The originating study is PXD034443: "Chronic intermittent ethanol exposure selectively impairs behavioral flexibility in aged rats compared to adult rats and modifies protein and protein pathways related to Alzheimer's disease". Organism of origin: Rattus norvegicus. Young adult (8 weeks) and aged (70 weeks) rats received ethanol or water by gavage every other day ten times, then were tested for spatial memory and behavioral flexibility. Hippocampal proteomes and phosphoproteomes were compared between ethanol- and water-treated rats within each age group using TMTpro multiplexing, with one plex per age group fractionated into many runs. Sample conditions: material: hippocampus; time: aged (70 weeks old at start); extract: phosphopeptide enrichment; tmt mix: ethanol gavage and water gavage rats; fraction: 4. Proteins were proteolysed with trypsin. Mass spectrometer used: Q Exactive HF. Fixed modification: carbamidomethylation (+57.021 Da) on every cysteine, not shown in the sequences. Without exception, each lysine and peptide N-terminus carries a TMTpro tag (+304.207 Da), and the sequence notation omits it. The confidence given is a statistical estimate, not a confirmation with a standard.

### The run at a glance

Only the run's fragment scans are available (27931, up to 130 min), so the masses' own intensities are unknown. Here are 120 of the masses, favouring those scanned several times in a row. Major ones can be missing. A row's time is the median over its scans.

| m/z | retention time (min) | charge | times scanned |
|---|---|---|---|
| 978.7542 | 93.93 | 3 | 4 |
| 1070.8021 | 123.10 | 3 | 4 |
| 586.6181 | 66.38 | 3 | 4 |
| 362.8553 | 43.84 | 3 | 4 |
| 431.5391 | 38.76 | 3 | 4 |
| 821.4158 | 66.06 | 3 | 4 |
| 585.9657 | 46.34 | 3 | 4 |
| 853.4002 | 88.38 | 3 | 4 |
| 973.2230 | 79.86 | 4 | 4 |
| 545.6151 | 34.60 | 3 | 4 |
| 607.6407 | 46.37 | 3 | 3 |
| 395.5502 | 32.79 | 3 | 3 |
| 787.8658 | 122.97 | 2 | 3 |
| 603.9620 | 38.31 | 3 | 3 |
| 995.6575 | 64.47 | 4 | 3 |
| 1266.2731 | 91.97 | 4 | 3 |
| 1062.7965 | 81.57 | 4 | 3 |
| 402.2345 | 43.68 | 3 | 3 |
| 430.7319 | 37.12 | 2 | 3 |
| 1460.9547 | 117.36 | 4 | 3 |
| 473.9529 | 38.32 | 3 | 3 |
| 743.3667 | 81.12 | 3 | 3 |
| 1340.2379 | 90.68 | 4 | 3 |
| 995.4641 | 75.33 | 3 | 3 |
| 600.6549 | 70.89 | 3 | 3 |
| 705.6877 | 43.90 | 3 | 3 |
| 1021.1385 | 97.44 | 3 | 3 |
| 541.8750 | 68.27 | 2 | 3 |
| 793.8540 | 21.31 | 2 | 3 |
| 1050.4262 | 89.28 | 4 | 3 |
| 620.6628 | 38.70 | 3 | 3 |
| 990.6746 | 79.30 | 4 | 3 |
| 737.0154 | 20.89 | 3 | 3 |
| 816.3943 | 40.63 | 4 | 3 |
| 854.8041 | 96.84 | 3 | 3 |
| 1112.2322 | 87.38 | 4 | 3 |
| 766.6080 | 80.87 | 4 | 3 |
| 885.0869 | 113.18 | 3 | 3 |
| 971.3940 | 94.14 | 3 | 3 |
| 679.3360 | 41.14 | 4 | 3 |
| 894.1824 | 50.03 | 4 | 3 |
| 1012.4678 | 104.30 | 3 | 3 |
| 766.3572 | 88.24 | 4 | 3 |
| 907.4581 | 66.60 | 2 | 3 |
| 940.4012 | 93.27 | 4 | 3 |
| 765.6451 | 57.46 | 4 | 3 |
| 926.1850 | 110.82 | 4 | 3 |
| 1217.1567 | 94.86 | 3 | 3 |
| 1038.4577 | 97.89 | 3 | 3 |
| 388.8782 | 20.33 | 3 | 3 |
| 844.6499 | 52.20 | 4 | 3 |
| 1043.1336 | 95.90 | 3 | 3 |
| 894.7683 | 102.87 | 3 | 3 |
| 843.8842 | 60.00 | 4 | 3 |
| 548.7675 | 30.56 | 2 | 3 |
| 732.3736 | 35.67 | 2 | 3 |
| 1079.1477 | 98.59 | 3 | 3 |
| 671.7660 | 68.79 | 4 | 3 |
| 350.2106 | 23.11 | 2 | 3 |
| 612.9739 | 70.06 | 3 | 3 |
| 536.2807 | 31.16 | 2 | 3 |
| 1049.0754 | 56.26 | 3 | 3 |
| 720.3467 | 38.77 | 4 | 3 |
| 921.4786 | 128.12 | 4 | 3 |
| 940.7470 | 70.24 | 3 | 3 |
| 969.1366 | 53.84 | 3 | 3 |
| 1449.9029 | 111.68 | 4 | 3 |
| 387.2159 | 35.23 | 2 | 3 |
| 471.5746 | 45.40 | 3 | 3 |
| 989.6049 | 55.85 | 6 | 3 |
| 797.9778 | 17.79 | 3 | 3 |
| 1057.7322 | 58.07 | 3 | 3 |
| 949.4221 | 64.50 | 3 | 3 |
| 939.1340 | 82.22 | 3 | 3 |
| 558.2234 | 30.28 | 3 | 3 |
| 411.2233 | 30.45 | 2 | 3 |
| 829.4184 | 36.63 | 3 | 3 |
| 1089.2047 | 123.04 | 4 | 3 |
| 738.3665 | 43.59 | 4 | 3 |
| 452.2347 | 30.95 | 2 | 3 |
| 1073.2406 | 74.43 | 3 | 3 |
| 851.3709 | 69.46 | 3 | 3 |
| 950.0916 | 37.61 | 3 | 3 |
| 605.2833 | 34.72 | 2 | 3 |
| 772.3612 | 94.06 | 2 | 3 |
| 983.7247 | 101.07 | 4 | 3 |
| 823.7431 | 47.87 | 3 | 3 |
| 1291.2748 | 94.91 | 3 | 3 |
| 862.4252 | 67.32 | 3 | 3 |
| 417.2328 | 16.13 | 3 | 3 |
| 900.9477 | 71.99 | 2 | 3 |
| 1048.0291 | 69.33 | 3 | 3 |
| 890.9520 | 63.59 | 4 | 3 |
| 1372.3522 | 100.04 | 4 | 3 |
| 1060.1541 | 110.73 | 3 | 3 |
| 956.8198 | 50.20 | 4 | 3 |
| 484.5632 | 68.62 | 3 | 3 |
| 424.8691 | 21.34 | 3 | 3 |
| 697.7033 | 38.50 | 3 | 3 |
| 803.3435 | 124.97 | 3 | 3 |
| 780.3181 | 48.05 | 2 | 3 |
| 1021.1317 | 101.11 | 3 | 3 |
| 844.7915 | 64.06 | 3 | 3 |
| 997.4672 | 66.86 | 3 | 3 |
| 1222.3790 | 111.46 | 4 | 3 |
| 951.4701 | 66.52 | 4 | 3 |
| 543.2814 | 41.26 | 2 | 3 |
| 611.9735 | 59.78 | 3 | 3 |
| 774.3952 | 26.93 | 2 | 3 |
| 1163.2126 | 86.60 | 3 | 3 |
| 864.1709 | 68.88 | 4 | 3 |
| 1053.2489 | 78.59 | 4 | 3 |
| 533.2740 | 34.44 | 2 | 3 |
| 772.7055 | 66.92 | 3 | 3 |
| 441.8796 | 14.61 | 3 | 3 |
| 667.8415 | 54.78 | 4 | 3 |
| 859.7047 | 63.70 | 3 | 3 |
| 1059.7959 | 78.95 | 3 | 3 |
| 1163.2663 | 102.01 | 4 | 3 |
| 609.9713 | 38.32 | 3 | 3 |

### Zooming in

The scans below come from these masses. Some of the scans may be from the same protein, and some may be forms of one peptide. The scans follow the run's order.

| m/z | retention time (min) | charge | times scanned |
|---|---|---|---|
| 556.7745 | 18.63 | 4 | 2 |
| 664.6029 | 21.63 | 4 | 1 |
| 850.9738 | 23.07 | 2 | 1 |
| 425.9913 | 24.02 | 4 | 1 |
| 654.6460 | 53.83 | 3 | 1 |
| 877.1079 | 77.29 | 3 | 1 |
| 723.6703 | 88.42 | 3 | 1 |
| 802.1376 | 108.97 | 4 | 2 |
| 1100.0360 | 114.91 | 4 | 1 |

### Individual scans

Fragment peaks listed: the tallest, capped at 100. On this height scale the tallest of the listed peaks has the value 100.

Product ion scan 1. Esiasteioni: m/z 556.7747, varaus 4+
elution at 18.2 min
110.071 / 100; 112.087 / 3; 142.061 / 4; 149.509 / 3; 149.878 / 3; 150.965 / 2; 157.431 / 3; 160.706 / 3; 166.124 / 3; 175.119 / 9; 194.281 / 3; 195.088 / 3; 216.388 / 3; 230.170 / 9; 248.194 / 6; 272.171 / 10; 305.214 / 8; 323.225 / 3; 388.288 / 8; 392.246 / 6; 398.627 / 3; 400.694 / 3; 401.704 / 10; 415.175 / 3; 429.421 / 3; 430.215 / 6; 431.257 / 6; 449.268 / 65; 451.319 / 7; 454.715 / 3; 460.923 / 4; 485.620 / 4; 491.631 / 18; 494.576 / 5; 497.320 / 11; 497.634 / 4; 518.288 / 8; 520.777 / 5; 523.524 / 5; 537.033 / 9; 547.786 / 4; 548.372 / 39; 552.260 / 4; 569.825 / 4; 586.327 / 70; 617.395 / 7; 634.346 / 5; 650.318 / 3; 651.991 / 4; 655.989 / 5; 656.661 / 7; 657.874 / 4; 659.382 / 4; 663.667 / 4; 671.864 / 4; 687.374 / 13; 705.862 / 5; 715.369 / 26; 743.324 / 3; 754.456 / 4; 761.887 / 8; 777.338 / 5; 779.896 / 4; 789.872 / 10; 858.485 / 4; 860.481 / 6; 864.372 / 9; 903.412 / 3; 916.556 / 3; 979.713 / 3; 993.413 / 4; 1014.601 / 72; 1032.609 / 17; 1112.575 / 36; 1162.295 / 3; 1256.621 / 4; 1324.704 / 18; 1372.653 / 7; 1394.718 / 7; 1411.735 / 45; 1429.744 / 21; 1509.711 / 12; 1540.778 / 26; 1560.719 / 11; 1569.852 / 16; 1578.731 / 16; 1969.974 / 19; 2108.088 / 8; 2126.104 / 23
Hits: {"SGHESGQ(+0.98)NNRHS(+79.97)PK": "65%", "SGHESGQNN(+0.98)RHS(+79.97)PK": "20%", "SGHESGQN(+0.98)NRHS(+79.97)PK": "5%"}
From: Neurabin-1 (Ppp1r9a, O35867)
Matched peaks, assuming the first: 451.319 y1, 548.372 y2, 392.246 b1, 449.268 b2, 586.327 b3, 715.369 b4, 401.704 b5++, 430.215 b6++, 1372.653 b10, 1509.711 b11, 617.395 y3-H3PO4, 754.456 y4-H3PO4, 569.825 y7-H3PO4++, 634.346 y8-H3PO4++, 1324.704 y9-H3PO4, 1411.735 y10-H3PO4, 1540.778 y11-H3PO4, 431.257 b2-H2O, 1578.731 b12-H3PO4, 789.872 b12-H3PO4++, 687.374 a4, 195.088 int GH, 110.071 H immonium, 112.087 R-NH3 immonium, 305.214 intact tag

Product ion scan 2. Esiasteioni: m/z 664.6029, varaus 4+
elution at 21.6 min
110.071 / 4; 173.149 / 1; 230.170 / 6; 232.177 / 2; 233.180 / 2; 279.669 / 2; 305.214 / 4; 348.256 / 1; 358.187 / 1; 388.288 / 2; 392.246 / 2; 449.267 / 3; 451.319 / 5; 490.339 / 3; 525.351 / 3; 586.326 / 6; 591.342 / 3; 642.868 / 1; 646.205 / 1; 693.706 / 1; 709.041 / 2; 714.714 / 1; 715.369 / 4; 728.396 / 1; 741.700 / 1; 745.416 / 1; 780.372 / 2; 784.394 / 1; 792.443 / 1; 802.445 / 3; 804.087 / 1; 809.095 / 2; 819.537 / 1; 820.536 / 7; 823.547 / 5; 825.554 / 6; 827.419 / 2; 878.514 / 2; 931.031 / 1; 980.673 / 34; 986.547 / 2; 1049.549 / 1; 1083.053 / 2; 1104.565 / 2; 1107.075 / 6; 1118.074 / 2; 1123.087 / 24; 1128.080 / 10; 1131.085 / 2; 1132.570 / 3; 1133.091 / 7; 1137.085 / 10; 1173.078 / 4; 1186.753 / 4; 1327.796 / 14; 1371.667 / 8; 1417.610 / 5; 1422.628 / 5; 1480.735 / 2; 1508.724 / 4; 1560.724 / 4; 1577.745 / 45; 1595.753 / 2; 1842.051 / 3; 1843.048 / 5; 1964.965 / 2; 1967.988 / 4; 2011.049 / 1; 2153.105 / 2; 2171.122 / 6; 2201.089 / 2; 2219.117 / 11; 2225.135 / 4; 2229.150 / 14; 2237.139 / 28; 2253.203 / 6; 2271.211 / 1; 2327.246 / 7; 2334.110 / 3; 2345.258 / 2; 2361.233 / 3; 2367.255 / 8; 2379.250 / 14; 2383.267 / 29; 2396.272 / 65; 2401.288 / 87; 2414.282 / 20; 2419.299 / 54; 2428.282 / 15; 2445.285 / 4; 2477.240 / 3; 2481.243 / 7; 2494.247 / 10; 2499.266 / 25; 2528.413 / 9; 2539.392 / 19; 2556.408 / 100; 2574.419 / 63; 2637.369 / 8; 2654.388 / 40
Hits: {"SGHESGQNNRHS(+79.97)PKK": "90%"}
From: Neurabin-1 (Ppp1r9a, O35867)
Matched peaks: 451.319 y1, 980.673 y3, 642.868 y5++, 1132.570 y14++, 392.246 b1, 449.267 b2, 586.326 b3, 715.369 b4, 358.187 b4++, 1371.667 b10, 1508.724 b11, 525.351 y4-H3PO4++, 1186.753 y5-H3PO4, 878.514 y10-H3PO4++, 1843.048 y11-H3PO4, 986.547 y12-H3PO4++, 784.394 b5-H2O, 1577.745 b12-H3PO4, 1480.735 a11, 110.071 H immonium, 305.214 intact tag

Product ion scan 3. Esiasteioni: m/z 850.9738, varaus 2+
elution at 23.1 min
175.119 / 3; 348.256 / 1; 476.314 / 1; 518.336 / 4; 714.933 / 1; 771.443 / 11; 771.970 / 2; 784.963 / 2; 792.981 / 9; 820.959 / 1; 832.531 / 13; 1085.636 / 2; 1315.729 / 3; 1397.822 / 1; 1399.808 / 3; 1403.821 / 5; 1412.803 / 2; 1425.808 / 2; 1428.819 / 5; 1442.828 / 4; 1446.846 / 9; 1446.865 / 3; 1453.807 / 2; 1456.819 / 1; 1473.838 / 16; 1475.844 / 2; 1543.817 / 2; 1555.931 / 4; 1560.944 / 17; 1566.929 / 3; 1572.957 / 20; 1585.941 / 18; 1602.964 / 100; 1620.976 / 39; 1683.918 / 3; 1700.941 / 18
Hits: {"GRPSS(+79.97)PQKR": "80%", "GRPS(+79.97)SPQKR": "10%"}
Localization is not certain.
From: Neurabin-1 (Ppp1r9a, O35867)
Matched peaks, assuming the first: 175.119 y1, 832.531 y4, 518.336 b2, 1085.636 y7-H3PO4, 771.443 b5-H3PO4, 714.933 b8-H3PO4++, 1700.941 prec

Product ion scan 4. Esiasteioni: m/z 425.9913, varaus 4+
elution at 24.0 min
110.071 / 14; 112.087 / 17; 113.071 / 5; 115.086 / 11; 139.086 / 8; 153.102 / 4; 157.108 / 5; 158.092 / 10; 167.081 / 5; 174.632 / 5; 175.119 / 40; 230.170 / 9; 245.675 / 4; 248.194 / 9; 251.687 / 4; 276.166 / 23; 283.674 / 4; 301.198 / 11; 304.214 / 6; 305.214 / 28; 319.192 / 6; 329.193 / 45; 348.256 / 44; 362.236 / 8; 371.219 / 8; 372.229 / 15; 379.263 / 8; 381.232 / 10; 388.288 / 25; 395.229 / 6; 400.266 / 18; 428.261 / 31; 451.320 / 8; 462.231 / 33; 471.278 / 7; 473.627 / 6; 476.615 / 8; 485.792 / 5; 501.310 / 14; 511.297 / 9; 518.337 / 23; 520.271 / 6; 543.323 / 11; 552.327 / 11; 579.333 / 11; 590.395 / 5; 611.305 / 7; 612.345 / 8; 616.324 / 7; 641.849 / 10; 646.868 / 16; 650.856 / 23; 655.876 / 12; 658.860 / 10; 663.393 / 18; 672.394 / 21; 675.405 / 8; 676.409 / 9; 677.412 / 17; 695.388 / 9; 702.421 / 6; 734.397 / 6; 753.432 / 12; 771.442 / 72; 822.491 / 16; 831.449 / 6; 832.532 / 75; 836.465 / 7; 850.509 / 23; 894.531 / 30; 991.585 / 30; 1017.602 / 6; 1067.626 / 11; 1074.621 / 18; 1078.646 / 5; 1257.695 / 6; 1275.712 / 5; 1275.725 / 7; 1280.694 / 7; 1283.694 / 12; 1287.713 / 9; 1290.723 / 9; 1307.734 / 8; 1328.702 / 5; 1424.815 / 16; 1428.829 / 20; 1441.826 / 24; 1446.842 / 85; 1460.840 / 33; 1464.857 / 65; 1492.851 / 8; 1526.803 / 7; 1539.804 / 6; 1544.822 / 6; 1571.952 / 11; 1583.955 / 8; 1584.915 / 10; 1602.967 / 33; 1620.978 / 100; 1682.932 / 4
Hits: {"GRPSS(+79.97)PQKR": "98%"}
From: Neurabin-1 (Ppp1r9a, O35867)
Matched peaks: 175.119 y1, 304.214 y2++, 832.532 y4, 362.236 b1, 518.337 b2, 702.421 b4, 157.108 y1-H2O, 158.092 y1-NH3, 590.395 y2-NH3, 543.323 y7-H3PO4++, 501.310 b2-NH3, 771.442 b5-H3PO4, 112.087 R-NH3 immonium, 305.214 intact tag

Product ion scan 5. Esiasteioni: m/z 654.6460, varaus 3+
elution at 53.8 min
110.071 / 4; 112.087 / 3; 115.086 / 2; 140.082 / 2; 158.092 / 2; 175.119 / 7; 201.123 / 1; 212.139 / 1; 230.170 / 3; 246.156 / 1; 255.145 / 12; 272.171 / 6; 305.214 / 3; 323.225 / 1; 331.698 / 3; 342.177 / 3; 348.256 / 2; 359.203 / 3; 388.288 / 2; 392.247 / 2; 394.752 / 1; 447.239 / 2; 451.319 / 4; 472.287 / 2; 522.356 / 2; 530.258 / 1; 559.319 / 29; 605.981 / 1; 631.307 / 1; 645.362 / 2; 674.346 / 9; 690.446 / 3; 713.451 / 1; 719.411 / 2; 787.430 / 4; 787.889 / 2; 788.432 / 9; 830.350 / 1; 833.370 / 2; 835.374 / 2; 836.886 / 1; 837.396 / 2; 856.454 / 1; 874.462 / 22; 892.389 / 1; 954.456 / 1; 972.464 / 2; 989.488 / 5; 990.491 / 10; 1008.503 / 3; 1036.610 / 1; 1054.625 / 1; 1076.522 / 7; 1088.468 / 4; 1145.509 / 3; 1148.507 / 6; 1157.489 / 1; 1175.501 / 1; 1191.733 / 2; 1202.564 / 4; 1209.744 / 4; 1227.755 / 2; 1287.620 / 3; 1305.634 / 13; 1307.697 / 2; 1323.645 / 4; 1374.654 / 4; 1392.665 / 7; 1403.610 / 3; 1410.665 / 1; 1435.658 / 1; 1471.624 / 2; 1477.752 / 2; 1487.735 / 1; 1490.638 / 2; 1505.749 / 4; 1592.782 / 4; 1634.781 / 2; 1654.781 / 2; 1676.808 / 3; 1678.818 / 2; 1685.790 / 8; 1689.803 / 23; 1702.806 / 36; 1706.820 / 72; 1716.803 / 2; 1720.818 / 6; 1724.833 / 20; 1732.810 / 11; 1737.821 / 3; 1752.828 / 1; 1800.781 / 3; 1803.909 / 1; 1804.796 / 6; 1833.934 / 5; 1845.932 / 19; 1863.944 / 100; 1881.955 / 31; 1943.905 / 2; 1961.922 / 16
Hits: {"SNRGS(+79.97)SDSLDSLSPR": "98%"}
From: Neurabin-1 (Ppp1r9a, O35867)
Matched peaks: 175.119 y1, 272.171 y2, 359.203 y3, 472.287 y4, 559.319 y5, 674.346 y6, 787.430 y7, 874.462 y8, 989.488 y9, 1076.522 y10, 392.247 b1, 331.698 b3++, 719.411 b4, 1088.468 b7, 1175.501 b8, 1403.610 b10, 1490.638 b11, 158.092 y1-NH3, 255.145 y2-NH3, 342.177 y3-NH3, 856.454 y8-H2O, 972.464 y9-NH3, 1202.564 y12-H3PO4, 645.362 b3-NH3, 788.432 b5-H3PO4, 990.491 b7-H3PO4, 1157.489 b8-H2O, 1305.634 b10-H3PO4, 1392.665 b11-H3PO4, 1505.749 b12-H3PO4, 1592.782 b13-H3PO4, 1961.922 prec, 112.087 R-NH3 immonium, 305.214 intact tag

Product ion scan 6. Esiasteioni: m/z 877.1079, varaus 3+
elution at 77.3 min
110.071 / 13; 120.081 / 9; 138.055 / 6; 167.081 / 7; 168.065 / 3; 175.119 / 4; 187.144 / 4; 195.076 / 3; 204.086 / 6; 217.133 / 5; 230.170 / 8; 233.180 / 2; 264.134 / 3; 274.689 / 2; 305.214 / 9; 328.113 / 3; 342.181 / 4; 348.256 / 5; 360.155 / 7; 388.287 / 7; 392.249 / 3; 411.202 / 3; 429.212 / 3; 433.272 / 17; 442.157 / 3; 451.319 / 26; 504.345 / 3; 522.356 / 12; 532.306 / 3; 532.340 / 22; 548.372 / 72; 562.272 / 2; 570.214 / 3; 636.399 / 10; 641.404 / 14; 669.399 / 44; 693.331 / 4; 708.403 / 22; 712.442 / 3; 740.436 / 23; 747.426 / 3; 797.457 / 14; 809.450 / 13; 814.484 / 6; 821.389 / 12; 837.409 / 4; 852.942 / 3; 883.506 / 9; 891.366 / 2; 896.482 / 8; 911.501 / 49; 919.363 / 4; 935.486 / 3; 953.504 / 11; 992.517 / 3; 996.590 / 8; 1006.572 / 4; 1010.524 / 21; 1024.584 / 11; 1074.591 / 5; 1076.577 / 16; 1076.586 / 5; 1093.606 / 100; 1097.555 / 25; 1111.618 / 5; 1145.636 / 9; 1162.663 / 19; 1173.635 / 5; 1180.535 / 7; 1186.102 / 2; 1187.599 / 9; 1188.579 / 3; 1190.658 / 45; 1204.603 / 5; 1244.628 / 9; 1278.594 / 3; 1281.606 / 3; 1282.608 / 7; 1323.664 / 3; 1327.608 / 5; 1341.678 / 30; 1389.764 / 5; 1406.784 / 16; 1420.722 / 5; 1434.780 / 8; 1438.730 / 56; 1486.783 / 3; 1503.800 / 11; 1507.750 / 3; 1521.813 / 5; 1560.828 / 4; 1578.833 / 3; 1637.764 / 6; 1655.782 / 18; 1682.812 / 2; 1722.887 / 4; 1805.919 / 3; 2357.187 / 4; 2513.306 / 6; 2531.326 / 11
Hits: {"QVHAGNLS(+79.97)PPFSGGSTCPK": "99%"}
From: ubiquitinyl hydrolase 1 (Otud7b, A0A0G2K5N0)
Matched peaks: 451.319 y1, 548.372 y2, 274.689 y2++, 708.403 y3, 809.450 y4, 896.482 y5, 953.504 y6, 1010.524 y7, 1097.555 y8, 1244.628 y9, 1341.678 y10, 1438.730 y11, 433.272 b1, 532.340 b2, 669.399 b3, 740.436 b4, 797.457 b5, 911.501 b6, 1024.584 b7, 935.486 y6-H2O, 992.517 y7-H2O, 1323.664 y10-H2O, 1420.722 y11-H2O, 1507.750 y12-H3PO4, 1006.572 b7-H2O, 1093.606 b8-H3PO4, 1190.658 b9-H3PO4, 1434.780 b11-H3PO4, 1521.813 b12-H3PO4, 1578.833 b13-H3PO4, 1722.887 b15-H3PO4, 504.345 a2, 641.404 a3, 712.442 a4, 883.506 a6, 996.590 a7, 342.181 int PPF, 429.212 int PPFS, 110.071 H immonium, 120.081 F immonium, 305.214 intact tag

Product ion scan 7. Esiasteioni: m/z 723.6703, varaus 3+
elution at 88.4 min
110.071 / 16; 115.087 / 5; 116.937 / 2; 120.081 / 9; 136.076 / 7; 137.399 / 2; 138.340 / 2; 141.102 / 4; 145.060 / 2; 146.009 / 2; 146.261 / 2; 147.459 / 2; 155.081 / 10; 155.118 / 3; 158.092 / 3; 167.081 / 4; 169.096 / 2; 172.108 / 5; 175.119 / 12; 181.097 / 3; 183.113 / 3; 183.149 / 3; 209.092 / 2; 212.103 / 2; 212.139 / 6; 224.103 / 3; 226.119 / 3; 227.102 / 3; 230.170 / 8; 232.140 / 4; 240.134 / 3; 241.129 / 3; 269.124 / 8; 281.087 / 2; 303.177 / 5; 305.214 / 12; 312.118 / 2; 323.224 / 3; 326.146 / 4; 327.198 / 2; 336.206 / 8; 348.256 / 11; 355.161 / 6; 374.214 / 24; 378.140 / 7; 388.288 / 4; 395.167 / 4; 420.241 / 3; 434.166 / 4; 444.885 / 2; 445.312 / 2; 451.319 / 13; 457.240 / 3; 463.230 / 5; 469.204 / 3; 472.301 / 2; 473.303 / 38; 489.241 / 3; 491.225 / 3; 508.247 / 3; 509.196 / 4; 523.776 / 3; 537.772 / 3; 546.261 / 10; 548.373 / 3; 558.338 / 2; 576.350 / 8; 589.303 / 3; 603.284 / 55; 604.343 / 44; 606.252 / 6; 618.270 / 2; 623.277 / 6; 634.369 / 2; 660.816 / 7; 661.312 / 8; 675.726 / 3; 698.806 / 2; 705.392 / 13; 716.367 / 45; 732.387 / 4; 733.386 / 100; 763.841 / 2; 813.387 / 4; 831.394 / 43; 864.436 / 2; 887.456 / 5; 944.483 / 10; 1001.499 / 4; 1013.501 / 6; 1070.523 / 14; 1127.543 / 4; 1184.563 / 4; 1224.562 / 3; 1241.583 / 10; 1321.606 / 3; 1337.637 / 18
Hits: {"PAMEPGNGS(+79.97)LDLGGDAAGR": "99%"}
From: Heterogeneous nuclear ribonucleoprotein U (Hnrnpu, Q6IMY8)
Matched peaks: 175.119 y1, 232.140 y2, 303.177 y3, 374.214 y4, 489.241 y5, 546.261 y6, 603.284 y7, 716.367 y8, 831.394 y9, 944.483 y10, 473.303 b2, 604.343 b3, 733.386 b4, 887.456 b6, 1001.499 b7, 158.092 y1-NH3, 813.387 y9-H2O, 1013.501 y11-H3PO4, 1070.523 y12-H3PO4, 1184.563 y13-H3PO4, 1241.583 y14-H3PO4, 1127.543 b9-H3PO4, 445.312 a2, 576.350 a3, 705.392 a4, 155.081 int PG, 209.092 int EP-H2O, 227.102 int EP, 269.124 int PGN, 281.087 int S(+79.97)L, 326.146 int PGNG, 509.196 int S(+79.97)LDL, 305.214 intact tag

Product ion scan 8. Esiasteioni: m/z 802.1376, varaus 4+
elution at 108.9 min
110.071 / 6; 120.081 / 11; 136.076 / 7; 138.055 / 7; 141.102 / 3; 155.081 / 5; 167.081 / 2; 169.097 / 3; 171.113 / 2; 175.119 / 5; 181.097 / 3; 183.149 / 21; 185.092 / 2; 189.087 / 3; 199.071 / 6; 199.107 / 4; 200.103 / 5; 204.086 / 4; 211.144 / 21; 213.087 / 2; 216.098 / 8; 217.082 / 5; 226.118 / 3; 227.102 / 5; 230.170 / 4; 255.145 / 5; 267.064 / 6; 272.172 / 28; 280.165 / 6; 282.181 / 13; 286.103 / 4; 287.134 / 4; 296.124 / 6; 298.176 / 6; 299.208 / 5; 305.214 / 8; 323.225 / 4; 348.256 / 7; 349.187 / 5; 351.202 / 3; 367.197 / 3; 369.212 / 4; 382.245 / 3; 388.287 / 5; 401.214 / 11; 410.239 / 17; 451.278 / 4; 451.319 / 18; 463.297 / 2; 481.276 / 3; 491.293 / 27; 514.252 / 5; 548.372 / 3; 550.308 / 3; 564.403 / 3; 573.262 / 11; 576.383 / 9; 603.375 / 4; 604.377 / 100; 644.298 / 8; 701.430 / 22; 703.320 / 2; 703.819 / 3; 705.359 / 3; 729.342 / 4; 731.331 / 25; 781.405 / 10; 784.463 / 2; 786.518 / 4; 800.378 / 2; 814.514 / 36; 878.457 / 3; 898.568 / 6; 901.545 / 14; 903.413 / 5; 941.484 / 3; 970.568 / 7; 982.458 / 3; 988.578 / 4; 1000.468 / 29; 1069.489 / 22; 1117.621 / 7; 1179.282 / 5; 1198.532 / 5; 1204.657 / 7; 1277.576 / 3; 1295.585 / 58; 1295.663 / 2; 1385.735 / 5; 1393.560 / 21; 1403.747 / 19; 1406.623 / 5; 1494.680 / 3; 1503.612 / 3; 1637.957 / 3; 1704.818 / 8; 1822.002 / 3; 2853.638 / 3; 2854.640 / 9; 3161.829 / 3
Hits: {"WIPLSSESQAPLAQPES(+79.97)PTASAGDEPR": "99%"}
From: ubiquitinyl hydrolase 1 (Otud7b, A0A0G2K5N0)
Matched peaks: 175.119 y1, 272.172 y2, 401.214 y3, 573.262 y5, 287.134 y5++, 644.298 y6, 731.331 y7, 903.413 y9, 1000.468 y10, 1393.560 y13, 491.293 b1, 604.377 b2, 701.430 b3, 814.514 b4, 901.545 b5, 988.578 b6, 1117.621 b7, 1204.657 b8, 1403.747 b10, 255.145 y2-NH3, 982.458 y10-H2O, 1069.489 y11-H3PO4, 1198.532 y12-H3PO4, 1295.585 y13-H3PO4, 1503.612 y14-H2O, 1494.680 y15-H3PO4, 1704.818 y17-H3PO4, 970.568 b6-H2O, 1385.735 b10-H2O, 463.297 a1, 576.383 a2, 786.518 a4, 141.102 int AP-CO, 169.097 int AP, 171.113 int PT-CO, 181.097 int PT-H2O, 183.149 int IP-CO, 189.087 int SE-CO, 199.071 int SE-H2O, 199.107 int PT, 200.103 int QA, 211.144 int IP, 216.098 int SQ, 217.082 int SE, 226.118 int QP, 227.102 int PE, 280.165 int PLS-H2O, 282.181 int APL, 298.176 int PLS, 410.239 int QAPL, 514.252 int PLSSE, 305.214 intact tag

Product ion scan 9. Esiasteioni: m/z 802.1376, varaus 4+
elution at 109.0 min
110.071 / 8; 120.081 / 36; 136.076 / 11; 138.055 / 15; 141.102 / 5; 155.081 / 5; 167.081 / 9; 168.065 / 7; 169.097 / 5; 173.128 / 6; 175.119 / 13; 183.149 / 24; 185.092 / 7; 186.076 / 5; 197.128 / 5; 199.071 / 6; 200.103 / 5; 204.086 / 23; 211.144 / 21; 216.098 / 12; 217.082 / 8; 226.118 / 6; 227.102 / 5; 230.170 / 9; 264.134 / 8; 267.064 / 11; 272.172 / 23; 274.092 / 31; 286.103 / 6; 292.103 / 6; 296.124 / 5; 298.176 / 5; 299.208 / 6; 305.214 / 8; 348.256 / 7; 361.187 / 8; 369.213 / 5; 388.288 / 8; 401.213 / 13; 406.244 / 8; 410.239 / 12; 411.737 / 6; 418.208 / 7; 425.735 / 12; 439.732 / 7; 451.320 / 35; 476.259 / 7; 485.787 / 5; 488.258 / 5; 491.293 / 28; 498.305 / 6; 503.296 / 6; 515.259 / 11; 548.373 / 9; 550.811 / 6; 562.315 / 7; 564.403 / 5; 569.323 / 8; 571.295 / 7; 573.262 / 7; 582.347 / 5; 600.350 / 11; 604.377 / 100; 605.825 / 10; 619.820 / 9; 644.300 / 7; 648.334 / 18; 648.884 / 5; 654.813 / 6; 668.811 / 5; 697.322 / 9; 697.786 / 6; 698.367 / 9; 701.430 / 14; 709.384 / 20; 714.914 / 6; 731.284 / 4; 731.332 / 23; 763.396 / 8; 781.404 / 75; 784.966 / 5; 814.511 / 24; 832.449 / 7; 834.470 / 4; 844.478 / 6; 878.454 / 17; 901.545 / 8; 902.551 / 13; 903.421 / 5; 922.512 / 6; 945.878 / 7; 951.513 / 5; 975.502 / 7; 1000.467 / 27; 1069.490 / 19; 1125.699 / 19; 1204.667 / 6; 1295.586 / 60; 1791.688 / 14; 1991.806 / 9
The same precursor as scan 8 and at about the same time. Recurring here: that scan's y1, y2, y3, y5, y6, y7, y9 and y10.
Hits: {"WIPLSSESQAPLAQPES(+79.97)PTASAGDEPR": "99%"}
From: ubiquitinyl hydrolase 1 (Otud7b, A0A0G2K5N0)
Matched peaks: 175.119 y1, 272.172 y2, 401.213 y3, 573.262 y5, 644.300 y6, 731.332 y7, 903.421 y9, 1000.467 y10, 491.293 b1, 604.377 b2, 701.430 b3, 814.511 b4, 901.545 b5, 1069.490 y11-H3PO4, 1295.586 y13-H3PO4, 216.098 int SAG, 298.176 int PLS, 410.239 int QAPL, 305.214 intact tag

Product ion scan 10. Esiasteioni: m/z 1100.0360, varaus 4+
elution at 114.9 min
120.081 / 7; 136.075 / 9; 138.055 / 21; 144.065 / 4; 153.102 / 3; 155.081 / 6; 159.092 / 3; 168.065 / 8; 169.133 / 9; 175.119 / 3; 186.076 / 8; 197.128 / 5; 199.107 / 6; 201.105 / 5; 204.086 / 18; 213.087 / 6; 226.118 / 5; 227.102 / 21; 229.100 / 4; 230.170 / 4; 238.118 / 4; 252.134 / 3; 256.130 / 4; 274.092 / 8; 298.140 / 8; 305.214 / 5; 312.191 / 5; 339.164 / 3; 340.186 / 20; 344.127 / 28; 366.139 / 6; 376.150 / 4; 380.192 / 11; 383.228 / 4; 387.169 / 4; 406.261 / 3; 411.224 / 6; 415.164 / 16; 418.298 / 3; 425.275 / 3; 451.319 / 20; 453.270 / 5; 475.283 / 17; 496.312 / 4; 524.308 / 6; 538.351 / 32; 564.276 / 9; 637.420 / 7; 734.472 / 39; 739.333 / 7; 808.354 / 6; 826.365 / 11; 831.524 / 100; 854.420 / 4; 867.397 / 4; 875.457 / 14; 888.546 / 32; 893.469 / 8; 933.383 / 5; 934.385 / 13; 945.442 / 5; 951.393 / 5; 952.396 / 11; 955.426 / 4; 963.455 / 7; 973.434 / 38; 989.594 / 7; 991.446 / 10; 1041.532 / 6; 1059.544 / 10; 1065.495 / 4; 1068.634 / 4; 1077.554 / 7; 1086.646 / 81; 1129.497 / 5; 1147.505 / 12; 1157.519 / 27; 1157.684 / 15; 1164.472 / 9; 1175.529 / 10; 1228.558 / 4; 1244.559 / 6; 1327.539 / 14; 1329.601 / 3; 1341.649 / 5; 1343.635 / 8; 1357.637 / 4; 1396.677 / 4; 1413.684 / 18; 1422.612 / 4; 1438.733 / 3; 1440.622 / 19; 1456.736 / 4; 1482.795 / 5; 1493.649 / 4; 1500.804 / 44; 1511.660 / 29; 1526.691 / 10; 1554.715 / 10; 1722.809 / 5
Hits: {"TS(+79.97)PSSFPSPGPQPSGPSWTATFDPVPMDAPTGPPVSK": "90%"}
From: Protein phosphatase 6, regulatory subunit 1 (Ppp6r1, A0ABK0LTU6)
Matched peaks: 451.319 y1, 538.351 y2, 637.420 y3, 734.472 y4, 831.524 y5, 888.546 y6, 989.594 y7, 1086.646 y8, 1157.684 y9, 1500.804 y12, 406.261 b1, 991.446 b6, 1175.529 b8, 1329.601 b10, 1554.715 b12, 1068.634 y8-H2O, 1482.795 y12-H2O, 475.283 b2-H3PO4, 739.333 b4-H2O, 826.365 b5-H2O, 893.469 b6-H3PO4, 973.434 b6-H2O, 1077.554 b8-H3PO4, 1157.519 b8-H2O, 1456.736 b12-H3PO4, 963.455 a6, 155.081 int PG, 169.133 int PV-CO, 197.128 int PV, 199.107 int PT, 201.105 int PM-CO, 213.087 int DP, 226.118 int PQ, 229.100 int PM, 238.118 int PTG-H2O, 252.134 int PGP, 256.130 int PTG, 339.164 int PSPG, 344.127 int PMD, 380.192 int PGPQ, 415.164 int PMDA, 564.276 int PSPGPQ, 120.081 F immonium, 159.092 W immonium, 305.214 intact tag

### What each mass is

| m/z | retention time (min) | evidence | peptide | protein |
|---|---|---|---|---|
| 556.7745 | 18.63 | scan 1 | SGHESGQ(+0.98)NNRHS(+79.97)PK (uncertain) | Ppp1r9a |
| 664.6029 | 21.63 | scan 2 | SGHESGQNNRHS(+79.97)PKK | Ppp1r9a |
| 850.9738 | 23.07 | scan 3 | GRPSS(+79.97)PQKR (site uncertain) | Ppp1r9a |
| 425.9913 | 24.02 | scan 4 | GRPSS(+79.97)PQKR | Ppp1r9a |
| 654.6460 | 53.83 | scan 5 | SNRGS(+79.97)SDSLDSLSPR | Ppp1r9a |
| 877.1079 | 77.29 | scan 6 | QVHAGNLS(+79.97)PPFSGGSTCPK | Otud7b |
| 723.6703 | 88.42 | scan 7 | PAMEPGNGS(+79.97)LDLGGDAAGR | Hnrnpu |
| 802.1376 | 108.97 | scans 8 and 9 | WIPLSSESQAPLAQPES(+79.97)PTASAGDEPR | Otud7b |
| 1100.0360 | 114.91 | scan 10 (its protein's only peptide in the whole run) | TS(+79.97)PSSFPSPGPQPSGPSWTATFDPVPMDAPTGPPVSK | Ppp6r1 (rests on one peptide) |

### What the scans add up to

- Scans 1, 2, 3, 4 and 5: 4 peptides of Neurabin-1 (Ppp1r9a, O35867). These scans cover residues 91-99, 149-163 and 180-194 of its 1095 residues.
- Scans 6, 8 and 9: 2 peptides of ubiquitinyl hydrolase 1 (Otud7b, A0A0G2K5N0). These scans cover residues 69-87 and 456-482 of its 864 residues.